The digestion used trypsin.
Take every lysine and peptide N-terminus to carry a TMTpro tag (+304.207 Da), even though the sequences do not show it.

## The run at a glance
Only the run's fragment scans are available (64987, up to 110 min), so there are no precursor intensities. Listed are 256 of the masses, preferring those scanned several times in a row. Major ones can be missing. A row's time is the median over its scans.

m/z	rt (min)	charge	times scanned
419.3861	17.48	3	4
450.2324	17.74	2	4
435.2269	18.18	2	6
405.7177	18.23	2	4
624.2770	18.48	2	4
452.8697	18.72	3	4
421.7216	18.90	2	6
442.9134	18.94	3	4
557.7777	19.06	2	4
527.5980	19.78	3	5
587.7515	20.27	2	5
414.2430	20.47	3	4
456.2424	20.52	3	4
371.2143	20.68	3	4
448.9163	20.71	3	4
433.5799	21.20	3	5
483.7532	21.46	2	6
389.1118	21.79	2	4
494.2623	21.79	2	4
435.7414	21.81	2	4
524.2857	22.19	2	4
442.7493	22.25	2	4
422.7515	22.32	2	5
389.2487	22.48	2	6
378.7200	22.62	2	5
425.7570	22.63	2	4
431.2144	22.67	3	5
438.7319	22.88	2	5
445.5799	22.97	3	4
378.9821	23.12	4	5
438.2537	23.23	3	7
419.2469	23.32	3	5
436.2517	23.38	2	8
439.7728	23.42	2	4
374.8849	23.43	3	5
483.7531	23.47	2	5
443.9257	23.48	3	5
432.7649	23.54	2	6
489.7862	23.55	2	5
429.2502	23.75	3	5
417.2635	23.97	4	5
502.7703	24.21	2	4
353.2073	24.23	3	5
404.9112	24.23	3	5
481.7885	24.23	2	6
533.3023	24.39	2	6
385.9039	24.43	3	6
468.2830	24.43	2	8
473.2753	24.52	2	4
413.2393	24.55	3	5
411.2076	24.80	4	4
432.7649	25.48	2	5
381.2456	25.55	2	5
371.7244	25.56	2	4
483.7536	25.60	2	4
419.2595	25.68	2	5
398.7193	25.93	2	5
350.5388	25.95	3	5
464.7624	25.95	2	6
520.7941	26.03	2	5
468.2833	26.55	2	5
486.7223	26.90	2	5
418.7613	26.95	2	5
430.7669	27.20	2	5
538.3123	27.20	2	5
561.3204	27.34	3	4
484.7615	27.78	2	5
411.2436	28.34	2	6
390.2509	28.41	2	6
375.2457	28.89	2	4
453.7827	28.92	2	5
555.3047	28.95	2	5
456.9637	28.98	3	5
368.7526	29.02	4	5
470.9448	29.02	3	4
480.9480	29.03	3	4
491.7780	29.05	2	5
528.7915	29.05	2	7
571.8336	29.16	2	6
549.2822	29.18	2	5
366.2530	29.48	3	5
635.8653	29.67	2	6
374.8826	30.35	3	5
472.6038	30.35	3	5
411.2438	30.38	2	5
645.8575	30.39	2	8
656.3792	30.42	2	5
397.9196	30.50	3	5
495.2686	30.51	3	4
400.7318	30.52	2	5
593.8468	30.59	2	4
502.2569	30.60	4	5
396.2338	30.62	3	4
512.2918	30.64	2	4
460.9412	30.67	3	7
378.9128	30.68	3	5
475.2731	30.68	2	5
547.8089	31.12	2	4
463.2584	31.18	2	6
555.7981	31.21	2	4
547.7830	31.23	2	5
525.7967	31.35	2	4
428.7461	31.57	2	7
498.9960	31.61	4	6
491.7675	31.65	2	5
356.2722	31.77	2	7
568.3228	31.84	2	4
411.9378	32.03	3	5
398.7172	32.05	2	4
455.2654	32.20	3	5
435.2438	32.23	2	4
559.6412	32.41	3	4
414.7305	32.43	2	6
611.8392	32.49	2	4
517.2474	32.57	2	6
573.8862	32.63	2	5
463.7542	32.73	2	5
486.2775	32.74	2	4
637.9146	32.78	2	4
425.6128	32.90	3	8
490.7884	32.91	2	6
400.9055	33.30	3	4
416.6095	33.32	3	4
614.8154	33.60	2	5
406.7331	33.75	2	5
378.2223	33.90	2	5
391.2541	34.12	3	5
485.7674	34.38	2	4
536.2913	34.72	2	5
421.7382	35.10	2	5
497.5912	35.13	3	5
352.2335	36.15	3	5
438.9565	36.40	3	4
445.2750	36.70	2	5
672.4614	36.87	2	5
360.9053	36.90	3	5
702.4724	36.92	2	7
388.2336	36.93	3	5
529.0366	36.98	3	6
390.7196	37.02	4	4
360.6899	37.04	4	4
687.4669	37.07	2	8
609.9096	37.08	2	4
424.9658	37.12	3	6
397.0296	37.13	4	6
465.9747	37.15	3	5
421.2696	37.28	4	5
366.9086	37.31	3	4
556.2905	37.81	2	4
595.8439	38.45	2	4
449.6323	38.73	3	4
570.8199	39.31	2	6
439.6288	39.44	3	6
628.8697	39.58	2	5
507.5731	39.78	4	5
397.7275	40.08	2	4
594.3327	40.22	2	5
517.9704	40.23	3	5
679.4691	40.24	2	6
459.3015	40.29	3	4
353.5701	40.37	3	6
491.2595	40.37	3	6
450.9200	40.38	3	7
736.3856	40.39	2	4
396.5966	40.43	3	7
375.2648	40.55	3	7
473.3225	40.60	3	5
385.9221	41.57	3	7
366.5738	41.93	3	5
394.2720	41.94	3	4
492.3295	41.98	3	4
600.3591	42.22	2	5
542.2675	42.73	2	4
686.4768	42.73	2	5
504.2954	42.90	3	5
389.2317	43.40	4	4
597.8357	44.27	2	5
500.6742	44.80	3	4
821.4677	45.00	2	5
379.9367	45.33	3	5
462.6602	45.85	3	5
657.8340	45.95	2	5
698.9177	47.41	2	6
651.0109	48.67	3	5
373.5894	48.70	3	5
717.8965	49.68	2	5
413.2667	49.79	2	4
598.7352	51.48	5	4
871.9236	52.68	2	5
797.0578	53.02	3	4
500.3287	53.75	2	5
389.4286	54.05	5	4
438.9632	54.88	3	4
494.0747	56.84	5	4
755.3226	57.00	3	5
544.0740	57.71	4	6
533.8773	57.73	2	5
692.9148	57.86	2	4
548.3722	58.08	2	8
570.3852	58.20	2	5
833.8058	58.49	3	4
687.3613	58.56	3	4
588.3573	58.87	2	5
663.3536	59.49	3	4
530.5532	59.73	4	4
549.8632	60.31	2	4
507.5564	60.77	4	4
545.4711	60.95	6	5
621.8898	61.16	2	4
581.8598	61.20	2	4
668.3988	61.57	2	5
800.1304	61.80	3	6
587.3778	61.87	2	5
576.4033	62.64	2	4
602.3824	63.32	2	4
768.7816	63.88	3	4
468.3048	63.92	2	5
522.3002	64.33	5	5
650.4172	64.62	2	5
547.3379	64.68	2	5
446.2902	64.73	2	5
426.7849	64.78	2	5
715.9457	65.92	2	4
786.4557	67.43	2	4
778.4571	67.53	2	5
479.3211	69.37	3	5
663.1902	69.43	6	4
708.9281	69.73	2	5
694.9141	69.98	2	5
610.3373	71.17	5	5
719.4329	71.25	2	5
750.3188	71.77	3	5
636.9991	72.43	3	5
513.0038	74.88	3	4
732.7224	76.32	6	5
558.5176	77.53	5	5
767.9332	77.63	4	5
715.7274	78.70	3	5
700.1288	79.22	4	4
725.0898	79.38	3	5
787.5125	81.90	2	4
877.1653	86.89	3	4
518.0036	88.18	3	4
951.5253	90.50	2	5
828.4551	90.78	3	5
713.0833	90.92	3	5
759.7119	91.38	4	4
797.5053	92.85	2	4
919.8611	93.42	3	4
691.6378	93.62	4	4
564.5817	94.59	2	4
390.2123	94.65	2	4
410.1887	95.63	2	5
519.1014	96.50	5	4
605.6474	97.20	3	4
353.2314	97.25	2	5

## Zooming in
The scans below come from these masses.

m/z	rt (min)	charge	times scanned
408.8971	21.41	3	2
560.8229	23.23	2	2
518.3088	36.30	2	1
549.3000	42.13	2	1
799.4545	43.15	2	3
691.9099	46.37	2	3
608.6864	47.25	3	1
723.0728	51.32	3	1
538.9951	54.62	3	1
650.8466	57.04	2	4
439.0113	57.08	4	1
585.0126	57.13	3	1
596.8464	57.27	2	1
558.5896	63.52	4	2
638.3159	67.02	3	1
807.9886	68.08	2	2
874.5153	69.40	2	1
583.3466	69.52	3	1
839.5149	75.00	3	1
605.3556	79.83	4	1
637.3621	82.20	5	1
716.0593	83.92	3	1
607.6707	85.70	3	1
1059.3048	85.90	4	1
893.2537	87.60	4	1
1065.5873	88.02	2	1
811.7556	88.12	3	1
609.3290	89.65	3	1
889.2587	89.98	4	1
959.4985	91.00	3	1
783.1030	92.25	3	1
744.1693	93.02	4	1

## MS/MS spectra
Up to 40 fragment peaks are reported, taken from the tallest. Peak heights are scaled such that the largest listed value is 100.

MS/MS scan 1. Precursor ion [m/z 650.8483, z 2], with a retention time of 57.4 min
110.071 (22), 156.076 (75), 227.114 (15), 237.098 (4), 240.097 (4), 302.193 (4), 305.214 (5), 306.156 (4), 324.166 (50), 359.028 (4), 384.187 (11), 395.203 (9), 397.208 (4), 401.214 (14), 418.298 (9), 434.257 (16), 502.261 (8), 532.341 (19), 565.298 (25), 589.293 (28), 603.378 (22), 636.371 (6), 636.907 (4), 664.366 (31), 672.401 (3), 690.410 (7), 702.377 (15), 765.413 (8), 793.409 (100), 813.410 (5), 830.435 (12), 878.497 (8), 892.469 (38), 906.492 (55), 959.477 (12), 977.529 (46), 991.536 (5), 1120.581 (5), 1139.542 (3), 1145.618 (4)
Assignment: EMVELAPAH
Probability correct: 99%
Alternatives: none in contention
Fragment ions:
- 110.071: H immonium
- 156.076: y1+
- 227.114: y2+
- 305.214: whole tag
- 306.156: y3-H2O+
- 324.166: y3+
- 395.203: y4+
- 434.257: b1+
- 565.298: b2+
- 636.371: a3+
- 664.366: b3+
- 765.413: a4+
- 793.409: b4+
- 878.497: a5+
- 906.492: b5+
- 977.529: b6+
- 1145.618: b8+

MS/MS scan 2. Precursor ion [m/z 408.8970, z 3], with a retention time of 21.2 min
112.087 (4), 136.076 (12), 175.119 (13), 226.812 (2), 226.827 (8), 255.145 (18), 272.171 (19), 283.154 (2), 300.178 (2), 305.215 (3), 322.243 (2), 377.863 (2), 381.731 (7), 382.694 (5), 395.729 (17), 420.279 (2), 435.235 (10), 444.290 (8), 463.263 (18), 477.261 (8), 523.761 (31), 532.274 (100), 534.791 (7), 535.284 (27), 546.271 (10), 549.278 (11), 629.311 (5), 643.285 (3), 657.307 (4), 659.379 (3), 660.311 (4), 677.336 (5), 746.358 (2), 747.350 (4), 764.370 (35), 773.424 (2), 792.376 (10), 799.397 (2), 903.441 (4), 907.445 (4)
Assignment: RSQNYPR
Probability correct: 99%
Alternatives: none in contention
Fragment ions:
- 112.087: R-NH3 immonium
- 136.076: Y immonium
- 175.119: y1+
- 255.145: y2-NH3+
- 272.171: y2+
- 305.215: whole tag
- 395.729: b4++
- 435.235: y3+
- 477.261: b5++
- 549.278: y4+
- 659.379: b3-NH3+
- 660.311: y5-NH3+
- 677.336: y5+
- 746.358: y6-H2O+
- 764.370: y6+
- 773.424: b4-NH3+

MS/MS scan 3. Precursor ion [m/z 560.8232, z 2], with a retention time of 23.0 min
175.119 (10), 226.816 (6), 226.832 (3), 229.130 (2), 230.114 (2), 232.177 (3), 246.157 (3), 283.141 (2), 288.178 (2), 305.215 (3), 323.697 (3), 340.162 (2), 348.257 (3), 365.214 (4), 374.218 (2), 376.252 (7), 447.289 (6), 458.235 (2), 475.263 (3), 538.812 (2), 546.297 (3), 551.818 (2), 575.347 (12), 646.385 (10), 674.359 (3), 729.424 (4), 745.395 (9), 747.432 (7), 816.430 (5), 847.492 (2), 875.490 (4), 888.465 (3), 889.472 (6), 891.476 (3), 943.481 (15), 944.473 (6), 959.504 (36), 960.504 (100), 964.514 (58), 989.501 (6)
Assignment: AAQATQAR
Probability correct: 99%
Alternatives: none in contention
Fragment ions:
- 175.119: y1+
- 229.130: y2-NH3+
- 246.157: y2+
- 305.215: whole tag
- 348.257: a1+
- 374.218: y3+
- 376.252: b1+
- 447.289: b2+
- 458.235: y4-NH3+
- 475.263: y4+
- 546.297: y5+
- 551.818: precursor-H2O++
- 575.347: b3+
- 646.385: b4+
- 674.359: y6+
- 729.424: b5-H2O+
- 745.395: y7+
- 747.432: b5+
- 847.492: a6+
- 875.490: b6+

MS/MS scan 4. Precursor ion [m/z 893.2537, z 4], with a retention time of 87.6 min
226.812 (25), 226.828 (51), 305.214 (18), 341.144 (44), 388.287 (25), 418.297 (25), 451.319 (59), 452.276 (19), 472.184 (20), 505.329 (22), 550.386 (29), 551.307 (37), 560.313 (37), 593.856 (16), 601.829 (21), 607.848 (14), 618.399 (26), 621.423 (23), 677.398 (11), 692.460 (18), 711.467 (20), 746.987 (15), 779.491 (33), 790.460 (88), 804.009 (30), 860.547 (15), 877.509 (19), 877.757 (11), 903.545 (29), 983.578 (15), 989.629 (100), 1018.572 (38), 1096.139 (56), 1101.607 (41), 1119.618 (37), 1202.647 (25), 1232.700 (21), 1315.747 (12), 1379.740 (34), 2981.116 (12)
Assignment: LSLGDLDTLM(+15.99)PQDMINAKPISAAVK
Probability correct: 99%
Alternatives: none in contention
Fragment ions:
- 305.214: whole tag
- 341.144: internal PQD
- 418.297: b1+
- 451.319: y1+
- 472.184: internal PQDM
- 505.329: b2+
- 550.386: y2+
- 621.423: y3+
- 692.460: y4+
- 711.467: y8++
- 746.987: y9++
- 779.491: y5+
- 790.460: b5+
- 804.009: y10++
- 860.547: y11++
- 903.545: b6+
- 983.578: y13++
- 989.629: y7+
- 1018.572: b7+
- 1096.139: y15++
- 1101.607: b8-H2O+
- 1119.618: b8+
- 1232.700: b9+
- 1315.747: b10-CH4SO+
- 1379.740: b10+

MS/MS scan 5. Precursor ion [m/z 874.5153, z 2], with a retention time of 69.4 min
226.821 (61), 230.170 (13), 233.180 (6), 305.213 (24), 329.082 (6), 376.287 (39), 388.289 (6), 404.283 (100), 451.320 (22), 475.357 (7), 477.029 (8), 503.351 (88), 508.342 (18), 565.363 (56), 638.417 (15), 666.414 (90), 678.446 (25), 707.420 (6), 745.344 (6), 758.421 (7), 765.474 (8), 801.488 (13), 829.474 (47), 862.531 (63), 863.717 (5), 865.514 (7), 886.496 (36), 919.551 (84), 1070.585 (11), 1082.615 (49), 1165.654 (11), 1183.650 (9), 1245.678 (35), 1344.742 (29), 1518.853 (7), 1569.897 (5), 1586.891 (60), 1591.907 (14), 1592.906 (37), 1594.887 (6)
Assignment: VVYYGPSLGGK
Probability correct: 99%
Alternatives: none in contention
Fragment ions:
- 305.213: whole tag
- 376.287: a1+
- 404.283: b1+
- 451.320: y1+
- 475.357: a2+
- 503.351: b2+
- 508.342: y2+
- 565.363: y3+
- 638.417: a3+
- 666.414: b3+
- 678.446: y4+
- 765.474: y5+
- 829.474: b4+
- 862.531: y6+
- 865.514: precursor-H2O++
- 886.496: b5+
- 919.551: y7+
- 1070.585: b7+
- 1082.615: y8+
- 1165.654: b8-H2O+
- 1245.678: y9+
- 1344.742: y10+

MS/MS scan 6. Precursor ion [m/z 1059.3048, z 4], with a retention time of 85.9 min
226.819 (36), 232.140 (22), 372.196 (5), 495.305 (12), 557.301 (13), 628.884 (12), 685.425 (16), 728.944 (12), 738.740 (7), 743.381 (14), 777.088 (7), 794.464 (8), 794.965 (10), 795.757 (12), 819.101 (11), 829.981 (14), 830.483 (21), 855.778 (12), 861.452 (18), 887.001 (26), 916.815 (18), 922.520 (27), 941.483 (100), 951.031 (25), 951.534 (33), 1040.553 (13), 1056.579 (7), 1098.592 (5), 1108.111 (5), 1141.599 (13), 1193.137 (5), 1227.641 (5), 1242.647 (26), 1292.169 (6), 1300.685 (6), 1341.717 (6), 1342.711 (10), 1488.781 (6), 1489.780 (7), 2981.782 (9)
Assignment: HDKPGILSMANAGPNTNGSQFFVTTVPTPWLDGR
Probability correct: 99%
Alternatives: none in contention
Fragment ions:
- 232.140: y2+
- 372.196: y6++
- 495.305: b3++
- 557.301: b2+
- 628.884: b6++
- 685.425: b7++
- 728.944: b8++
- 743.381: y6+
- 794.464: b9++
- 794.965: b9++ isotope
- 829.981: b10++
- 830.483: b10++ isotope
- 887.001: b11++
- 922.520: b12++
- 941.483: y8+
- 951.031: b13++
- 951.534: b13++ isotope
- 1040.553: y9+
- 1056.579: b15++
- 1141.599: y10+
- 1227.641: b19-NH3++
- 1242.647: y11+
- 1341.717: y12+
- 1488.781: y13+
- 1489.780: y13+ isotope

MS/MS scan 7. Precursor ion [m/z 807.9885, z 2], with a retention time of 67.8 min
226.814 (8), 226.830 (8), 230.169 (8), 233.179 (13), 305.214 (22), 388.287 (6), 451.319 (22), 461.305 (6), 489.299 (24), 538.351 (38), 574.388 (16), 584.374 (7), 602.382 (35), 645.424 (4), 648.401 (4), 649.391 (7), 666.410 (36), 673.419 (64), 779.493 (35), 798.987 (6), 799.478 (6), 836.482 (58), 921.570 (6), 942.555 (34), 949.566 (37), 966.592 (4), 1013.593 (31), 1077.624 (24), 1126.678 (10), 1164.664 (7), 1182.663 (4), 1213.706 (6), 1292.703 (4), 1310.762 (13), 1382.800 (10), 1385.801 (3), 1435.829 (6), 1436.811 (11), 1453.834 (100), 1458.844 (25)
Assignment: PSLAYLQSK
Probability correct: 70%
Alternatives: PSIAYLQSK (prob. 30%)
Fragment ions for the leading candidate:
- 305.214: whole tag
- 451.319: y1+
- 461.305: a2+
- 489.299: b2+
- 538.351: y2+
- 574.388: a3+
- 584.374: b3-H2O+
- 602.382: b3+
- 645.424: a4+
- 648.401: y3-H2O+
- 666.410: y3+
- 673.419: b4+
- 779.493: y4+
- 798.987: precursor-H2O++
- 799.478: precursor-NH3++
- 836.482: b5+
- 921.570: a6+
- 942.555: y5+
- 949.566: b6+
- 1013.593: y6+
- 1077.624: b7+
- 1126.678: y7+
- 1164.664: b8+
- 1213.706: y8+

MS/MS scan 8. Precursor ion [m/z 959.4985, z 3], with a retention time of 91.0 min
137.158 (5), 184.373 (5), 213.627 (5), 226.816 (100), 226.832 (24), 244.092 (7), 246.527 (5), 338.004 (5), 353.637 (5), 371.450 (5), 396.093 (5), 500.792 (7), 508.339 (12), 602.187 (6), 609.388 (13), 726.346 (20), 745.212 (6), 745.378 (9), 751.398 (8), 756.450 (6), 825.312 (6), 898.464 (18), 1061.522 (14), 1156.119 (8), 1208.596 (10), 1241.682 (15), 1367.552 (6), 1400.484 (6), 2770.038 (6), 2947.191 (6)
Assignment: ELGM(+15.99)FYFNELAPGSPFFTGK
Probability correct: 90%
Alternatives: none in contention
Fragment ions:
- 500.792: y6++
- 508.339: y2+
- 609.388: y3+
- 751.398: b4+
- 756.450: y4+
- 898.464: b5+
- 1061.522: b6+
- 1208.596: b7+
- 1241.682: y9+

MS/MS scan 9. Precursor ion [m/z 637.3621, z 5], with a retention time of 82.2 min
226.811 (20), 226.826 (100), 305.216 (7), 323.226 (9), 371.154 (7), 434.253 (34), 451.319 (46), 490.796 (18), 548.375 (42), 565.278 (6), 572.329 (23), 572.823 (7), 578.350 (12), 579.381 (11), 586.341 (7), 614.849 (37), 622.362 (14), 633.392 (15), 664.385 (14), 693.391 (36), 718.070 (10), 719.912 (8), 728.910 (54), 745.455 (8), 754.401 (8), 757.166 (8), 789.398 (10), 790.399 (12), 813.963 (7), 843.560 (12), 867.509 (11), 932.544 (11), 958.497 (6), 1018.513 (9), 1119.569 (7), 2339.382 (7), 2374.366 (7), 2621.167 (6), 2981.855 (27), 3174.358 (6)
Assignment: NTLPHLYELALGGTAVGTGLNTHPK
Probability correct: 99%
Alternatives: none in contention
Fragment ions:
- 305.216: whole tag
- 434.253: b5++
- 451.319: y1+
- 490.796: b6++
- 548.375: y2+
- 572.329: b7++
- 586.341: y8++
- 614.849: y9++
- 633.392: b3+
- 664.385: y10++
- 693.391: b9++
- 719.912: b10-H2O++
- 728.910: b10++
- 813.963: b12++
- 867.509: b5+

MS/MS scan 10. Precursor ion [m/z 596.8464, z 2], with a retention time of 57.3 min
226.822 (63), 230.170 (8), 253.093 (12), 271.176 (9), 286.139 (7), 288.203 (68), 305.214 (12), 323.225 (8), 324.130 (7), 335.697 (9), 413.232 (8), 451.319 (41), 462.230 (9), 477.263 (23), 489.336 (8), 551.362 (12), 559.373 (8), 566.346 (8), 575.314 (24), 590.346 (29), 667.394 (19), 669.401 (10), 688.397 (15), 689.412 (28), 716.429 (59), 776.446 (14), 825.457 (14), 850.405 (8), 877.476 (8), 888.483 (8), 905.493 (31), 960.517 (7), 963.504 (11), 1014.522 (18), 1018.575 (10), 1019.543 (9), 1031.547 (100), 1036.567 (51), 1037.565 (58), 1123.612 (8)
Assignment: GDLVSEIR
Probability correct: 85%
Alternatives: none in contention
Fragment ions:
- 271.176: y2-NH3+
- 288.203: y2+
- 305.214: whole tag
- 477.263: b2+
- 590.346: b3+
- 689.412: b4+
- 716.429: y6+
- 776.446: b5+
- 905.493: b6+
- 1018.575: b7+

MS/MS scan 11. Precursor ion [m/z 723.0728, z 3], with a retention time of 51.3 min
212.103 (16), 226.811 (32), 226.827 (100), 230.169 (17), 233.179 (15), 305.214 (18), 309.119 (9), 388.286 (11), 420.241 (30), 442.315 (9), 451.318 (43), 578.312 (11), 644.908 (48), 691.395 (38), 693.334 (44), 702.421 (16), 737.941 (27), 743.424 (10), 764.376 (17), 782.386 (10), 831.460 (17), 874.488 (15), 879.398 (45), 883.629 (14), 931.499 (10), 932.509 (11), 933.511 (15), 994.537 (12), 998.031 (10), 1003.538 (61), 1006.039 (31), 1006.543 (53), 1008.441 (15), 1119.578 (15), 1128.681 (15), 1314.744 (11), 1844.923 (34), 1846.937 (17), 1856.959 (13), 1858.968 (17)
Assignment: DSADAN(+0.98)EYLKK
Probability correct: 99%
Alternatives: none in contention
Fragment ions:
- 305.214: whole tag
- 420.241: b1+
- 442.315: y2++
- 451.318: y1+
- 578.312: b3+
- 644.908: y5++
- 693.334: b4+
- 702.421: y6++
- 737.941: y7++
- 764.376: b5+
- 874.488: y10++
- 879.398: b6+
- 883.629: y2+
- 1008.441: b7+

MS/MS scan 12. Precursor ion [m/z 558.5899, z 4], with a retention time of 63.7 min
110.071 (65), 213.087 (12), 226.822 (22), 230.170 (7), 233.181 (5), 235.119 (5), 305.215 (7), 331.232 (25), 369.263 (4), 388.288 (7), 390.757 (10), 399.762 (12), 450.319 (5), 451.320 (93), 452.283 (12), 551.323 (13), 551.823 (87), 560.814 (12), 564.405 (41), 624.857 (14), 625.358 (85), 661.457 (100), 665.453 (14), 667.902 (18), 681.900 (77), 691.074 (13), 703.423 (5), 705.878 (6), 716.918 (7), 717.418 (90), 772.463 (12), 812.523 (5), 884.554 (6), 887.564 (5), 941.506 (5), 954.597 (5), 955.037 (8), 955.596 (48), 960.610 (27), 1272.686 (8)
Assignment: KYSDFIAHPIK
Probability correct: 99%
Alternatives: none in contention
Fragment ions:
- 110.071: H immonium
- 235.119: internal HP
- 305.215: whole tag
- 331.232: y3++
- 369.263: b1++
- 399.762: y4++
- 451.320: y1+
- 551.823: b4++
- 564.405: y2+
- 625.358: b5++
- 661.457: y3+
- 681.900: b6++
- 717.418: b7++

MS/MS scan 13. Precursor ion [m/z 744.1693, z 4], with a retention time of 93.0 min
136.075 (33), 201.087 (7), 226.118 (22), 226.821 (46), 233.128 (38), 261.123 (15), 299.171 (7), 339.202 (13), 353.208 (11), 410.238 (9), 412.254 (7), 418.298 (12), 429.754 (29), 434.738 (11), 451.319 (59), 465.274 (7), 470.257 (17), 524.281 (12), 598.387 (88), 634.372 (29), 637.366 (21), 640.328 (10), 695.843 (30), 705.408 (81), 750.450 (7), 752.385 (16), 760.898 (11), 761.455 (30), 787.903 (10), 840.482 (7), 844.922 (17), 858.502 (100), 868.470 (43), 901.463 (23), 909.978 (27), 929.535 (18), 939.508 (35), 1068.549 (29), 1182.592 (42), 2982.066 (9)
Assignment: ITDAYAENPQIANLLLAPYFK
Probability correct: 99%
Alternatives: none in contention
Fragment ions:
- 136.075: Y immonium
- 201.087: internal AE
- 226.118: internal PQ
- 233.128: internal PY-CO
- 261.123: internal PY
- 299.171: internal IAN
- 339.202: internal PQI
- 410.238: internal PQIA
- 412.254: internal IANL
- 418.298: b1+
- 429.754: y4++
- 451.319: y1+
- 465.274: y5++
- 524.281: internal PQIAN
- 598.387: y2+
- 634.372: b3+
- 637.366: internal PQIANL
- 705.408: b4+
- 761.455: y3+
- 840.482: a5+
- 858.502: y4+
- 868.470: b5+
- 929.535: y5+
- 939.508: b6+
- 1068.549: b7+
- 1182.592: b8+

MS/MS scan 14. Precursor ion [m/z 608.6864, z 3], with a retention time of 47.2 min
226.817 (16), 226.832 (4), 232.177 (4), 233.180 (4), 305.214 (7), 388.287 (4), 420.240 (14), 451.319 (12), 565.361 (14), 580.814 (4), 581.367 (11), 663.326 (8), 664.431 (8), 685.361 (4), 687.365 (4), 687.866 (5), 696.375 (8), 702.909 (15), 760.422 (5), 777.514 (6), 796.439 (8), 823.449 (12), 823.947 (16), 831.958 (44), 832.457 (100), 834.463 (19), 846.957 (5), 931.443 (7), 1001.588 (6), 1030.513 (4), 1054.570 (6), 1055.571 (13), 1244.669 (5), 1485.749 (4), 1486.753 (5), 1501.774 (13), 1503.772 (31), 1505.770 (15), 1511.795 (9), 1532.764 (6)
Assignment: DQDREVLVNK
Probability correct: 99%
Alternatives: none in contention
Fragment ions:
- 305.214: whole tag
- 420.240: b1+
- 451.319: y1+
- 565.361: y2+
- 580.814: b7++
- 581.367: y7++
- 663.326: b3+
- 664.431: y3+
- 687.365: b9++
- 687.866: b9++ isotope
- 702.909: y9++
- 777.514: y4+
- 931.443: b5-NH3+
- 1030.513: b6-NH3+

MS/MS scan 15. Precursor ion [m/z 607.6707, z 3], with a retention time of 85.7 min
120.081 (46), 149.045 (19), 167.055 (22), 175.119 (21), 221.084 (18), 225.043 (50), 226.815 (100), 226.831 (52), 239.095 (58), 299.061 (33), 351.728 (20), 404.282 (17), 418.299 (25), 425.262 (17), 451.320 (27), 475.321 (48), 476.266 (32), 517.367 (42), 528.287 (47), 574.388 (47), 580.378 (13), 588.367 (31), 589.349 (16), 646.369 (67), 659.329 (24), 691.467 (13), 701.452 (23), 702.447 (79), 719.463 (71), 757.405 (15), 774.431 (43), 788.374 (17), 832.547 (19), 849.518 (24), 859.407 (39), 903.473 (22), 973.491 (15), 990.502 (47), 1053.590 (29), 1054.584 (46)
Assignment: AVVQFLAEMPGQAR
Probability correct: 98%
Alternatives: none in contention
Fragment ions:
- 120.081: F immonium
- 175.119: y1+
- 475.321: b2+
- 528.287: y5+
- 574.388: b3+
- 659.329: y6+
- 702.447: b4+
- 788.374: y7+
- 849.518: b5+
- 859.407: y8+
Another precursor seems to contribute: LTSLLSEQGIMVAR (3+), giving y4+ 476.266, y5+ 589.349, y6+ 646.369, b4+ 719.463, y7+ 774.431, b5+ 832.547, y8+ 903.473, y9+ 990.502

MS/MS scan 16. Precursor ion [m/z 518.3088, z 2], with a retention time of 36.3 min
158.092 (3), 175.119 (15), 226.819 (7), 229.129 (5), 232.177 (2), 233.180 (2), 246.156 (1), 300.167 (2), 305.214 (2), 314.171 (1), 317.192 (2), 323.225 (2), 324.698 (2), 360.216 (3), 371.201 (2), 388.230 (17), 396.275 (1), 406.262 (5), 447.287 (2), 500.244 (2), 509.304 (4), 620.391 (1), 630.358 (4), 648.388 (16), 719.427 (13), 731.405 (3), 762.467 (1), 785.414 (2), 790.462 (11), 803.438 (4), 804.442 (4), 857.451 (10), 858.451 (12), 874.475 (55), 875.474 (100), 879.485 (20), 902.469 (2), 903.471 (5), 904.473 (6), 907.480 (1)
Assignment: TIEAAAR
Probability correct: 99%
Alternatives: none in contention
Fragment ions:
- 158.092: y1-NH3+
- 175.119: y1+
- 229.129: y2-NH3+
- 246.156: y2+
- 300.167: y3-NH3+
- 305.214: whole tag
- 314.171: internal IEA
- 317.192: y3+
- 371.201: y4-NH3+
- 388.230: y4+
- 406.262: b1+
- 500.244: y5-NH3+
- 509.304: precursor-H2O++
- 620.391: a3+
- 630.358: y6+
- 648.388: b3+
- 719.427: b4+
- 762.467: a5+
- 790.462: b5+

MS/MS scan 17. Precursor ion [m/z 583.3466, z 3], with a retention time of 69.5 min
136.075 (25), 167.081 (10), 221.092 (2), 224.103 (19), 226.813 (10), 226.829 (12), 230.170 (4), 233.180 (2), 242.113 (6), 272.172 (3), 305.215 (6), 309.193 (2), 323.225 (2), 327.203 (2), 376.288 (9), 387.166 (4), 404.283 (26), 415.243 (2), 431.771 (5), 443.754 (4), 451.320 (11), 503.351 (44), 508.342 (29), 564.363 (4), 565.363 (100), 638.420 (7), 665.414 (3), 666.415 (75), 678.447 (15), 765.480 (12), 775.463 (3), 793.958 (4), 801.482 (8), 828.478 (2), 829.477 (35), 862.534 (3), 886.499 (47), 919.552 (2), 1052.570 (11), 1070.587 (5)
Same neutral mass as scan 5, at another charge and at about the same time. Recurring here: scan 5's b7+, y1+, y2+, y3+, y4+, y5+, y6+ and y7+.
Assignment: VVYYGPSLGGK
Probability correct: 99%
Alternatives: none in contention
Fragment ions:
- 136.075: Y immonium
- 221.092: internal YG
- 224.103: internal GPS-H2O
- 242.113: internal GPS
- 305.215: whole tag
- 376.288: a1+
- 404.283: b1+
- 431.771: y6++
- 451.320: y1+
- 503.351: b2+
- 508.342: y2+
- 565.363: y3+
- 638.420: a3+
- 666.415: b3+
- 678.447: y4+
- 765.480: y5+
- 801.482: a4+
- 829.477: b4+
- 862.534: y6+
- 886.499: b5+
- 919.552: y7+
- 1052.570: b7-H2O+
- 1070.587: b7+

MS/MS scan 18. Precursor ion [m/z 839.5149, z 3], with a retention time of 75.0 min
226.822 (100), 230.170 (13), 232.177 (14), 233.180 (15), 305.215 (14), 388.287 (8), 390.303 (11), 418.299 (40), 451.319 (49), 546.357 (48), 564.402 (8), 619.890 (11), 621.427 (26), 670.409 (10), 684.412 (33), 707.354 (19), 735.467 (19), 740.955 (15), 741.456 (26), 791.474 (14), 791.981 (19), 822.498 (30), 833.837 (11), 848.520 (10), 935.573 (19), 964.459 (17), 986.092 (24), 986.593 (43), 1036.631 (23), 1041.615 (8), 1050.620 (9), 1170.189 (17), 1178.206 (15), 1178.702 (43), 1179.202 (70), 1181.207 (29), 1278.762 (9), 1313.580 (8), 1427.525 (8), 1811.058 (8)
Assignment: LQPYKEITLSNGLK
Probability correct: 99%
Alternatives: none in contention
Fragment ions:
- 305.215: whole tag
- 390.303: a1+
- 418.299: b1+
- 451.319: y1+
- 546.357: b2+
- 564.402: y2+
- 619.890: b5++
- 621.427: y3+
- 684.412: b6++
- 735.467: y4+
- 740.955: b7++
- 741.456: b7++ isotope
- 791.474: b8++
- 791.981: b8++ isotope
- 822.498: y5+
- 833.837: precursor-NH3+++
- 986.092: y12++
- 986.593: y12++ isotope
- 1036.631: y7+
- 1041.615: y13-NH3++
- 1278.762: y9+

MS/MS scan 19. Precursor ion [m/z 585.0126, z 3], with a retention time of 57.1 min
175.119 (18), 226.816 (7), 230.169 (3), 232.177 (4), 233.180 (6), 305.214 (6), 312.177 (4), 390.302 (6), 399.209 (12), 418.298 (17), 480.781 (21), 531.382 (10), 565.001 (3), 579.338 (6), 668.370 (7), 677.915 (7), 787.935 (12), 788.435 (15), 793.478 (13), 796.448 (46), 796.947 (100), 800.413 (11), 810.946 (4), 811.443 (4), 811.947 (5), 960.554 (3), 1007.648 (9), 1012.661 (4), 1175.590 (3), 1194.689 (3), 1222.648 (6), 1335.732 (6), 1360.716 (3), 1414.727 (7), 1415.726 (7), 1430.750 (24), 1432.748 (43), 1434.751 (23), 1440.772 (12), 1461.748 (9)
Assignment: LIFDKESHR
Probability correct: 99%
Alternatives: none in contention
Fragment ions:
- 175.119: y1+
- 305.214: whole tag
- 312.177: y2+
- 390.302: a1+
- 399.209: y3+
- 418.298: b1+
- 480.781: y5++
- 531.382: b2+
- 579.338: precursor-NH3+++
- 668.370: y8++
- 677.915: b6++
- 793.478: b4+
- 960.554: y5+
- 1222.648: y7+
- 1335.732: y8+

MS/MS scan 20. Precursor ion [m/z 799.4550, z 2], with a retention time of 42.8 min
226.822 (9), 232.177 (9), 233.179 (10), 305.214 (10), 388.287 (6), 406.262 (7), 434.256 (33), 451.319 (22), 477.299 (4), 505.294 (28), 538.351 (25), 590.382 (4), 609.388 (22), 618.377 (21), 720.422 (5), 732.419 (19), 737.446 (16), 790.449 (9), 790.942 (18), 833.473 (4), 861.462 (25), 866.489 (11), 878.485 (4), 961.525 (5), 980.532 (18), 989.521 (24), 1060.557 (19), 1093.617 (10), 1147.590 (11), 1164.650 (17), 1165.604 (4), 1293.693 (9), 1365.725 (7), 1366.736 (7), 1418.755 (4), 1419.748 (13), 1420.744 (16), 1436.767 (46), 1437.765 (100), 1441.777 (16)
Assignment: EALNEQASK
Probability correct: 99%
Alternatives: none in contention
Fragment ions:
- 305.214: whole tag
- 406.262: a1+
- 434.256: b1+
- 451.319: y1+
- 477.299: a2+
- 505.294: b2+
- 538.351: y2+
- 590.382: a3+
- 609.388: y3+
- 618.377: b3+
- 720.422: y4-NH3+
- 732.419: b4+
- 737.446: y4+
- 790.449: precursor-H2O++
- 790.942: precursor-NH3++
- 833.473: a5+
- 861.462: b5+
- 866.489: y5+
- 961.525: a6+
- 980.532: y6+
- 989.521: b6+
- 1060.557: b7+
- 1093.617: y7+
- 1147.590: b8+
- 1164.650: y8+

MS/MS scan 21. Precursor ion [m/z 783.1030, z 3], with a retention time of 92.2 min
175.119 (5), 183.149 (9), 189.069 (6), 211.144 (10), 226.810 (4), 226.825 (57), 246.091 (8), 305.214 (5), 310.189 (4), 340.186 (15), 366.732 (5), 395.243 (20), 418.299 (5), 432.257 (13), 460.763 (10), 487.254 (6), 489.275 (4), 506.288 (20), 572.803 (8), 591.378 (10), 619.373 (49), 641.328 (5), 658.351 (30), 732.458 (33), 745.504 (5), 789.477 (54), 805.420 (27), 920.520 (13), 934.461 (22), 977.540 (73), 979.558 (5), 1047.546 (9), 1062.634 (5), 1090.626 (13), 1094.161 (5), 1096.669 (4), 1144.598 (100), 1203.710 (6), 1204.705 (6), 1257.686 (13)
Assignment: SNLIGMGILPLEFPQ(+0.98)GVTR
Probability correct: 95%
Alternatives: none in contention
Fragment ions:
- 175.119: y1+
- 183.149: internal LP-CO
- 189.069: internal GM
- 211.144: internal LP
- 246.091: internal GMG
- 305.214: whole tag
- 340.186: internal PLE
- 432.257: y4+
- 487.254: internal PLEF
- 506.288: b2+
- 572.803: y10++
- 591.378: a3+
- 619.373: b3+
- 641.328: y6-NH3+
- 658.351: y6+
- 732.458: b4+
- 789.477: b5+
- 805.420: y7+
- 920.520: b6+
- 934.461: y8+
- 977.540: b7+
- 1047.546: y9+
- 1062.634: a8+
- 1090.626: b8+
- 1144.598: y10+
- 1203.710: b9+
- 1204.705: b9+ isotope
- 1257.686: y11+

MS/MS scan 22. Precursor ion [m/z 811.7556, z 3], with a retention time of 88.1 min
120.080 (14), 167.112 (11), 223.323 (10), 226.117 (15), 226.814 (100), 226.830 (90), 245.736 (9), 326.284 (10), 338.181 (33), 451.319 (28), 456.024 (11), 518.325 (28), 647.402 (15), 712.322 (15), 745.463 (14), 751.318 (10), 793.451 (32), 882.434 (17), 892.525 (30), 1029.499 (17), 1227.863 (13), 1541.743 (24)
Assignment: VNFQVPAGWTFAVTSADYR
Probability correct: 90%
Alternatives: none in contention
Fragment ions:
- 120.080: F immonium
- 226.117: internal PAG
- 338.181: y2+
- 518.325: b2+
- 712.322: y6+
- 793.451: b4+
- 882.434: y8+
- 892.525: b5+
- 1029.499: y9+
- 1541.743: y14+

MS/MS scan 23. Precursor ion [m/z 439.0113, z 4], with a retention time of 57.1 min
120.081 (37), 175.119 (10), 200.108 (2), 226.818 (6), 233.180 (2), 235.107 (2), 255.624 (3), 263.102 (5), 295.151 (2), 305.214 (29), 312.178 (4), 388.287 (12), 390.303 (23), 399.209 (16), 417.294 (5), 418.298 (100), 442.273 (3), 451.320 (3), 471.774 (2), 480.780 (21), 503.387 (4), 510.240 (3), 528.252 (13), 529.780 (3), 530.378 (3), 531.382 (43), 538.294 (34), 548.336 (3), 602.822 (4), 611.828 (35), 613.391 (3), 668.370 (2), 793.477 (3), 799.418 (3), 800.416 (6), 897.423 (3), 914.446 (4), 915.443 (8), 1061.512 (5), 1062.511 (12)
The same neutral mass as scan 19, in a different charge state and at about the same time. Shared peaks include that scan's b1+, b2+, b4+, y1+, y2+, y3+, y5++ and y8++.
Assignment: LIFDKESHR
Probability correct: 99%
Alternatives: none in contention
Fragment ions:
- 120.081: F immonium
- 175.119: y1+
- 200.108: y3++
- 235.107: internal FD-CO
- 255.624: y4-H2O++
- 263.102: internal FD
- 295.151: y2-NH3+
- 305.214: whole tag
- 312.178: y2+
- 390.303: a1+
- 399.209: y3+
- 418.298: b1+
- 471.774: y5-H2O++
- 480.780: y5++
- 503.387: a2+
- 510.240: y4-H2O+
- 528.252: y4+
- 529.780: y6-NH3++
- 531.382: b2+
- 538.294: y6++
- 548.336: internal DK
- 602.822: y7-H2O++
- 611.828: y7++
- 613.391: b5++
- 668.370: y8++
- 793.477: b4+

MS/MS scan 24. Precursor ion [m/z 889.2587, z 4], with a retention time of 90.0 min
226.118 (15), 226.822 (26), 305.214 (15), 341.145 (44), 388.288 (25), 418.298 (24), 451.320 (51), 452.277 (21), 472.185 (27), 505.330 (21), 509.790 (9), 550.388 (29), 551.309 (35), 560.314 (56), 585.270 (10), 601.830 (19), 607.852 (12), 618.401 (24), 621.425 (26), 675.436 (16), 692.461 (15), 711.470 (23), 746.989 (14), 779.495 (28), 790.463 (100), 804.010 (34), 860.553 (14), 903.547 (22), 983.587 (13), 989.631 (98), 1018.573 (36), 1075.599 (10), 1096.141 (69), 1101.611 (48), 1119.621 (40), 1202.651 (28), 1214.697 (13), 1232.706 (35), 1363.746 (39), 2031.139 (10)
Compared with scan 4, the neutral mass is about 15.98 Da lighter. Recurring here: scan 4's y5+, y7+, y8++, y9++, y10++, y11++, y13++ and y15++. Shifted by that mass: scan 4's b10+ to 1363.746.
Assignment: LSLGDLDTLMPQDMINAKPISAAVK
Probability correct: 99%
Alternatives: none in contention
Fragment ions:
- 226.118: internal PQ
- 305.214: whole tag
- 341.145: internal PQD
- 418.298: b1+
- 451.320: y1+
- 472.185: internal MPQD
- 505.330: b2+
- 550.388: y2+
- 585.270: internal PQDMI
- 621.425: y3+
- 675.436: b4+
- 692.461: y4+
- 711.470: y8++
- 746.989: y9++
- 779.495: y5+
- 790.463: b5+
- 804.010: y10++
- 860.553: y11++
- 903.547: b6+
- 983.587: y13++
- 989.631: y7+
- 1018.573: b7+
- 1096.141: y15++
- 1101.611: b8-H2O+
- 1119.621: b8+
- 1214.697: b9-H2O+
- 1232.706: b9+
- 1363.746: b10+

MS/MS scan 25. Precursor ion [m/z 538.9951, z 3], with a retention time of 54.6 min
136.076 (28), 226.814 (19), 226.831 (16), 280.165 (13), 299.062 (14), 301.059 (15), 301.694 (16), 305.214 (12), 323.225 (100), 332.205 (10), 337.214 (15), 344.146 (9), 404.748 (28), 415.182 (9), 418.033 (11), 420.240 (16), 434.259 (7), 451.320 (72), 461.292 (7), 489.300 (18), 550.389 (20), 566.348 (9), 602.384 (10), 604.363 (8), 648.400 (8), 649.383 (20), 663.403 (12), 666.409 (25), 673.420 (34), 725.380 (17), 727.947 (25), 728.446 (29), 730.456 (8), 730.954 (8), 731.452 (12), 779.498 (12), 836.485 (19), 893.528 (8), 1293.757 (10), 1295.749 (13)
Assignment: PSLAYLQSK
Probability correct: 70%
Alternatives: PSIAYLQSK (prob. 30%)
Fragment ions for the leading candidate:
- 136.076: Y immonium
- 305.214: whole tag
- 451.320: y1+
- 489.300: b2+
- 602.384: b3+
- 648.400: y3-H2O+
- 649.383: y3-NH3+
- 666.409: y3+
- 673.420: b4+
- 779.498: y4+
- 836.485: b5+

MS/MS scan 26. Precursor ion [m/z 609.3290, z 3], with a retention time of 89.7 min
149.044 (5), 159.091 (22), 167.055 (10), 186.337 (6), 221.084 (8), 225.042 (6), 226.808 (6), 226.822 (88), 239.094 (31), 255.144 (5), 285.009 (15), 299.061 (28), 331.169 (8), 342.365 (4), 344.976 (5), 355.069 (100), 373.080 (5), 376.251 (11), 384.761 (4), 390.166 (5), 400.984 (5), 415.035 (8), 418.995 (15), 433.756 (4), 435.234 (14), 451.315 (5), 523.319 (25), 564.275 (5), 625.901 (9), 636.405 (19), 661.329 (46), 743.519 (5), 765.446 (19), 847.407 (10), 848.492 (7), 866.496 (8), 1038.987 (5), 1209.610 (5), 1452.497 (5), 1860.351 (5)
Assignment: AFLETLWPEYPR
Probability correct: 99%
Alternatives: none in contention
Fragment ions:
- 159.091: W immonium
- 255.144: y2-NH3+
- 331.169: y5++
- 376.251: b1+
- 390.166: internal PEY
- 435.234: y3+
- 523.319: b2+
- 564.275: y4+
- 636.405: b3+
- 661.329: y5+
- 765.446: b4+
- 847.407: y6+
- 866.496: b5+

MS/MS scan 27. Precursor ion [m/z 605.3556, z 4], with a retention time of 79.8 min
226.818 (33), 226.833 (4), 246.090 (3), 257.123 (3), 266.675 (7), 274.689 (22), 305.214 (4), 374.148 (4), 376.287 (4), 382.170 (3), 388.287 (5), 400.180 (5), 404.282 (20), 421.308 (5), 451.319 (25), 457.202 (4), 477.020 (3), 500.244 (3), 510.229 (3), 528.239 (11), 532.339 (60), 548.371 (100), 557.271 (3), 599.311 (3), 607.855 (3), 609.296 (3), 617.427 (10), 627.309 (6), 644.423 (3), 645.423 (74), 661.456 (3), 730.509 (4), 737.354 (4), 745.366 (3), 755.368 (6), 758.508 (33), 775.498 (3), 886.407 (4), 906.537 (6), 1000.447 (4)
Assignment: VQLIPSSQGAVQMNLPK
Probability correct: 99%
Alternatives: none in contention
Fragment ions:
- 246.090: internal MN
- 257.123: internal QGA
- 274.689: y2++
- 305.214: whole tag
- 374.148: internal QMN
- 376.287: a1+
- 400.180: internal PSSQ
- 404.282: b1+
- 451.319: y1+
- 457.202: internal PSSQG
- 528.239: internal PSSQGA
- 532.339: b2+
- 548.371: y2+
- 617.427: a3+
- 644.423: y3-NH3+
- 645.423: b3+
- 661.456: y3+
- 730.509: a4+
- 758.508: b4+
- 775.498: y4+
- 906.537: y5+

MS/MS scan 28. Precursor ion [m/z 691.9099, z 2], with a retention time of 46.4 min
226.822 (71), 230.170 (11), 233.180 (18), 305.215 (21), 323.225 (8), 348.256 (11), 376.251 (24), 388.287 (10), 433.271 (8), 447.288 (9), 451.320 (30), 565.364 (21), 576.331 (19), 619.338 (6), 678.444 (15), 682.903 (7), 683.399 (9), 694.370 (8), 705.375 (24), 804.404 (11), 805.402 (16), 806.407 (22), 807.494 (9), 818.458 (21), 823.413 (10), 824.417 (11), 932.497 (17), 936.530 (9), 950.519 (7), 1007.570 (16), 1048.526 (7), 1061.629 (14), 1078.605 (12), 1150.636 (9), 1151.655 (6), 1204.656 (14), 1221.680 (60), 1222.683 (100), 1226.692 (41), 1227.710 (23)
Assignment: AAEELNK
Probability correct: 99%
Alternatives: none in contention
Fragment ions:
- 305.215: whole tag
- 348.256: a1+
- 376.251: b1+
- 447.288: b2+
- 451.320: y1+
- 565.364: y2+
- 576.331: b3+
- 678.444: y3+
- 682.903: precursor-H2O++
- 683.399: precursor-NH3++
- 705.375: b4+
- 807.494: y4+
- 818.458: b5+
- 932.497: b6+
- 936.530: y5+
- 1007.570: y6+

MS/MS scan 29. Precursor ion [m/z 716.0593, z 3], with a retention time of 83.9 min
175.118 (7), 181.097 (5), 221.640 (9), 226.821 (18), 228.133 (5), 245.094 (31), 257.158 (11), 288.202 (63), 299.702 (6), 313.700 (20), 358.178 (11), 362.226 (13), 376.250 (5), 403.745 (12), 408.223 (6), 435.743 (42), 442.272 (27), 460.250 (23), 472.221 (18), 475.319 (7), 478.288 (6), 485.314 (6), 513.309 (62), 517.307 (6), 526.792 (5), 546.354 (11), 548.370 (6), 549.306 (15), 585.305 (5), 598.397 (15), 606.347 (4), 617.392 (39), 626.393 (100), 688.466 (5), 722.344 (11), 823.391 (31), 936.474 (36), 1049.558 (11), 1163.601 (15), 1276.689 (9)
Assignment: HALPM(+15.99)INILTFDGDIR
Probability correct: 99%
Alternatives: none in contention
Fragment ions:
- 175.118: y1+
- 221.640: b1++
- 228.133: internal IN
- 245.094: internal PM(+15.99)
- 257.158: b2++
- 288.202: y2+
- 313.700: b3++
- 358.178: internal LPM(+15.99)
- 362.226: b4++
- 435.743: b5++
- 442.272: b1+
- 460.250: y4+
- 472.221: internal PM(+15.99)IN
- 485.314: a2+
- 513.309: b2+
- 549.306: b7++
- 585.305: internal PM(+15.99)INI
- 598.397: a3+
- 626.393: b3+
- 722.344: y6+
- 823.391: y7+
- 936.474: y8+
- 1049.558: y9+
- 1163.601: y10+
- 1276.689: y11+

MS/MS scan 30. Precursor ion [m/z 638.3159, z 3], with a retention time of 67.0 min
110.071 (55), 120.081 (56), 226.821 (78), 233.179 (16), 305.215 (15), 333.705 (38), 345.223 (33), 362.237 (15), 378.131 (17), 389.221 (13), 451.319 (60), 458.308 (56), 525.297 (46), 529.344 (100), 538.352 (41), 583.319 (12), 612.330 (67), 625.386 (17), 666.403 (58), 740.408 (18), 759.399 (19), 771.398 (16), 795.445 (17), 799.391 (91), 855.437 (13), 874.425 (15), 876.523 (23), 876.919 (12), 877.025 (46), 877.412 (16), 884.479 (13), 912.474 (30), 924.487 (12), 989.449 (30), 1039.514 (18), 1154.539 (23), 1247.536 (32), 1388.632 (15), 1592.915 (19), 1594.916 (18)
Assignment: GYSFDDEEHALGLR
Probability correct: 99%
Alternatives: none in contention
Fragment ions:
- 110.071: H immonium
- 120.081: F immonium
- 305.215: whole tag
- 333.705: y6++
- 345.223: y3+
- 362.237: b1+
- 378.131: internal FDD
- 389.221: y7-H2O++
- 458.308: y4+
- 525.297: b2+
- 529.344: y5+
- 612.330: b3+
- 666.403: y6+
- 759.399: b4+
- 795.445: y7+
- 874.425: b5+
- 924.487: y8+
- 989.449: b6+
- 1039.514: y9+
- 1154.539: y10+
- 1247.536: b8+
- 1388.632: y12+

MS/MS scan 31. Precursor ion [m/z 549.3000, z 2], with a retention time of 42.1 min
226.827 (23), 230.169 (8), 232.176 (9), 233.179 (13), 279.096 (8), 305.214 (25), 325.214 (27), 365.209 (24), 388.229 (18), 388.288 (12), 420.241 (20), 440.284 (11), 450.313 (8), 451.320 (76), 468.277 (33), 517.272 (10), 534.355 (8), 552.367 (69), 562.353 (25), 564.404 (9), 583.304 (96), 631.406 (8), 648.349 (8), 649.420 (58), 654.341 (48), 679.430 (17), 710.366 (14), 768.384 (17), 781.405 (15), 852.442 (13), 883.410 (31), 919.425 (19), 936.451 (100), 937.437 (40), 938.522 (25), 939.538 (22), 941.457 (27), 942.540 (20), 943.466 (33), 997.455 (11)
Assignment: FEEAAAR
Probability correct: 90%
Alternatives: none in contention
Fragment ions:
- 305.214: whole tag
- 388.229: y4+
- 517.272: y5+
- 710.366: b3+
- 781.405: b4+
- 852.442: b5+

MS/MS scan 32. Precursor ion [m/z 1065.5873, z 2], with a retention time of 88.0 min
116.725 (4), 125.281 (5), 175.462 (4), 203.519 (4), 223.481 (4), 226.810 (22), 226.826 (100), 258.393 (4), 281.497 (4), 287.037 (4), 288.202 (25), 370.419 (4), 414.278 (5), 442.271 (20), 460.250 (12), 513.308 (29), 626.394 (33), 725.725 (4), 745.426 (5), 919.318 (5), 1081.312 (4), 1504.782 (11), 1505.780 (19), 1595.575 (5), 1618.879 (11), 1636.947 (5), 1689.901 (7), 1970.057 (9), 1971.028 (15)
Compared with scan 29, the neutral mass is about 16.00 Da lighter. The peaks in common include that scan's b1+, b2+, b3+, y2+ and y4+.
Assignment: HALPMINILTFDGDIR
Probability correct: 90%
Alternatives: none in contention
Fragment ions:
- 288.202: y2+
- 414.278: a1+
- 442.271: b1+
- 460.250: y4+
- 513.308: b2+
- 626.394: b3+
- 1504.782: y13+
- 1505.780: y13+ isotope

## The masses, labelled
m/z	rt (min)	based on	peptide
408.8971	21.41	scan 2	RSQNYPR
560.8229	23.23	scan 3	AAQATQAR
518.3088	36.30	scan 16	TIEAAAR
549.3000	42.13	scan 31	FEEAAAR
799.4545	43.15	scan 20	EALNEQASK
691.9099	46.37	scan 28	AAEELNK
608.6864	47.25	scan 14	DQDREVLVNK
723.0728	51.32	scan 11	DSADAN(+0.98)EYLKK
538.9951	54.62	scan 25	PSLAYLQSK (I or L uncertain)
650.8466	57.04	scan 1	EMVELAPAH
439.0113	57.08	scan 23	LIFDKESHR
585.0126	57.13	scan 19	LIFDKESHR
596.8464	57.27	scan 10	GDLVSEIR
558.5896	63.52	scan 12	KYSDFIAHPIK
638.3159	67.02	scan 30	GYSFDDEEHALGLR
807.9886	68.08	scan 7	PSLAYLQSK (I or L uncertain)
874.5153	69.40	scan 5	VVYYGPSLGGK
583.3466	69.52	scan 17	VVYYGPSLGGK
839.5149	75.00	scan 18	LQPYKEITLSNGLK
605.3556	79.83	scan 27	VQLIPSSQGAVQMNLPK
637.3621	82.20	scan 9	NTLPHLYELALGGTAVGTGLNTHPK
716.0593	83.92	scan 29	HALPM(+15.99)INILTFDGDIR
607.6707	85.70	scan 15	AVVQFLAEMPGQAR
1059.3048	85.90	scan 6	HDKPGILSMANAGPNTNGSQFFVTTVPTPWLDGR
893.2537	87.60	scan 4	LSLGDLDTLM(+15.99)PQDMINAKPISAAVK
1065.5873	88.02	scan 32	HALPMINILTFDGDIR
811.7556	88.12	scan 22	VNFQVPAGWTFAVTSADYR
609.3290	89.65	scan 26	AFLETLWPEYPR
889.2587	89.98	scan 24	LSLGDLDTLMPQDMINAKPISAAVK
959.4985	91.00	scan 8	ELGM(+15.99)FYFNELAPGSPFFTGK
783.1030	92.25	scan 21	SNLIGMGILPLEFPQ(+0.98)GVTR
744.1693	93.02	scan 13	ITDAYAENPQIANLLLAPYFK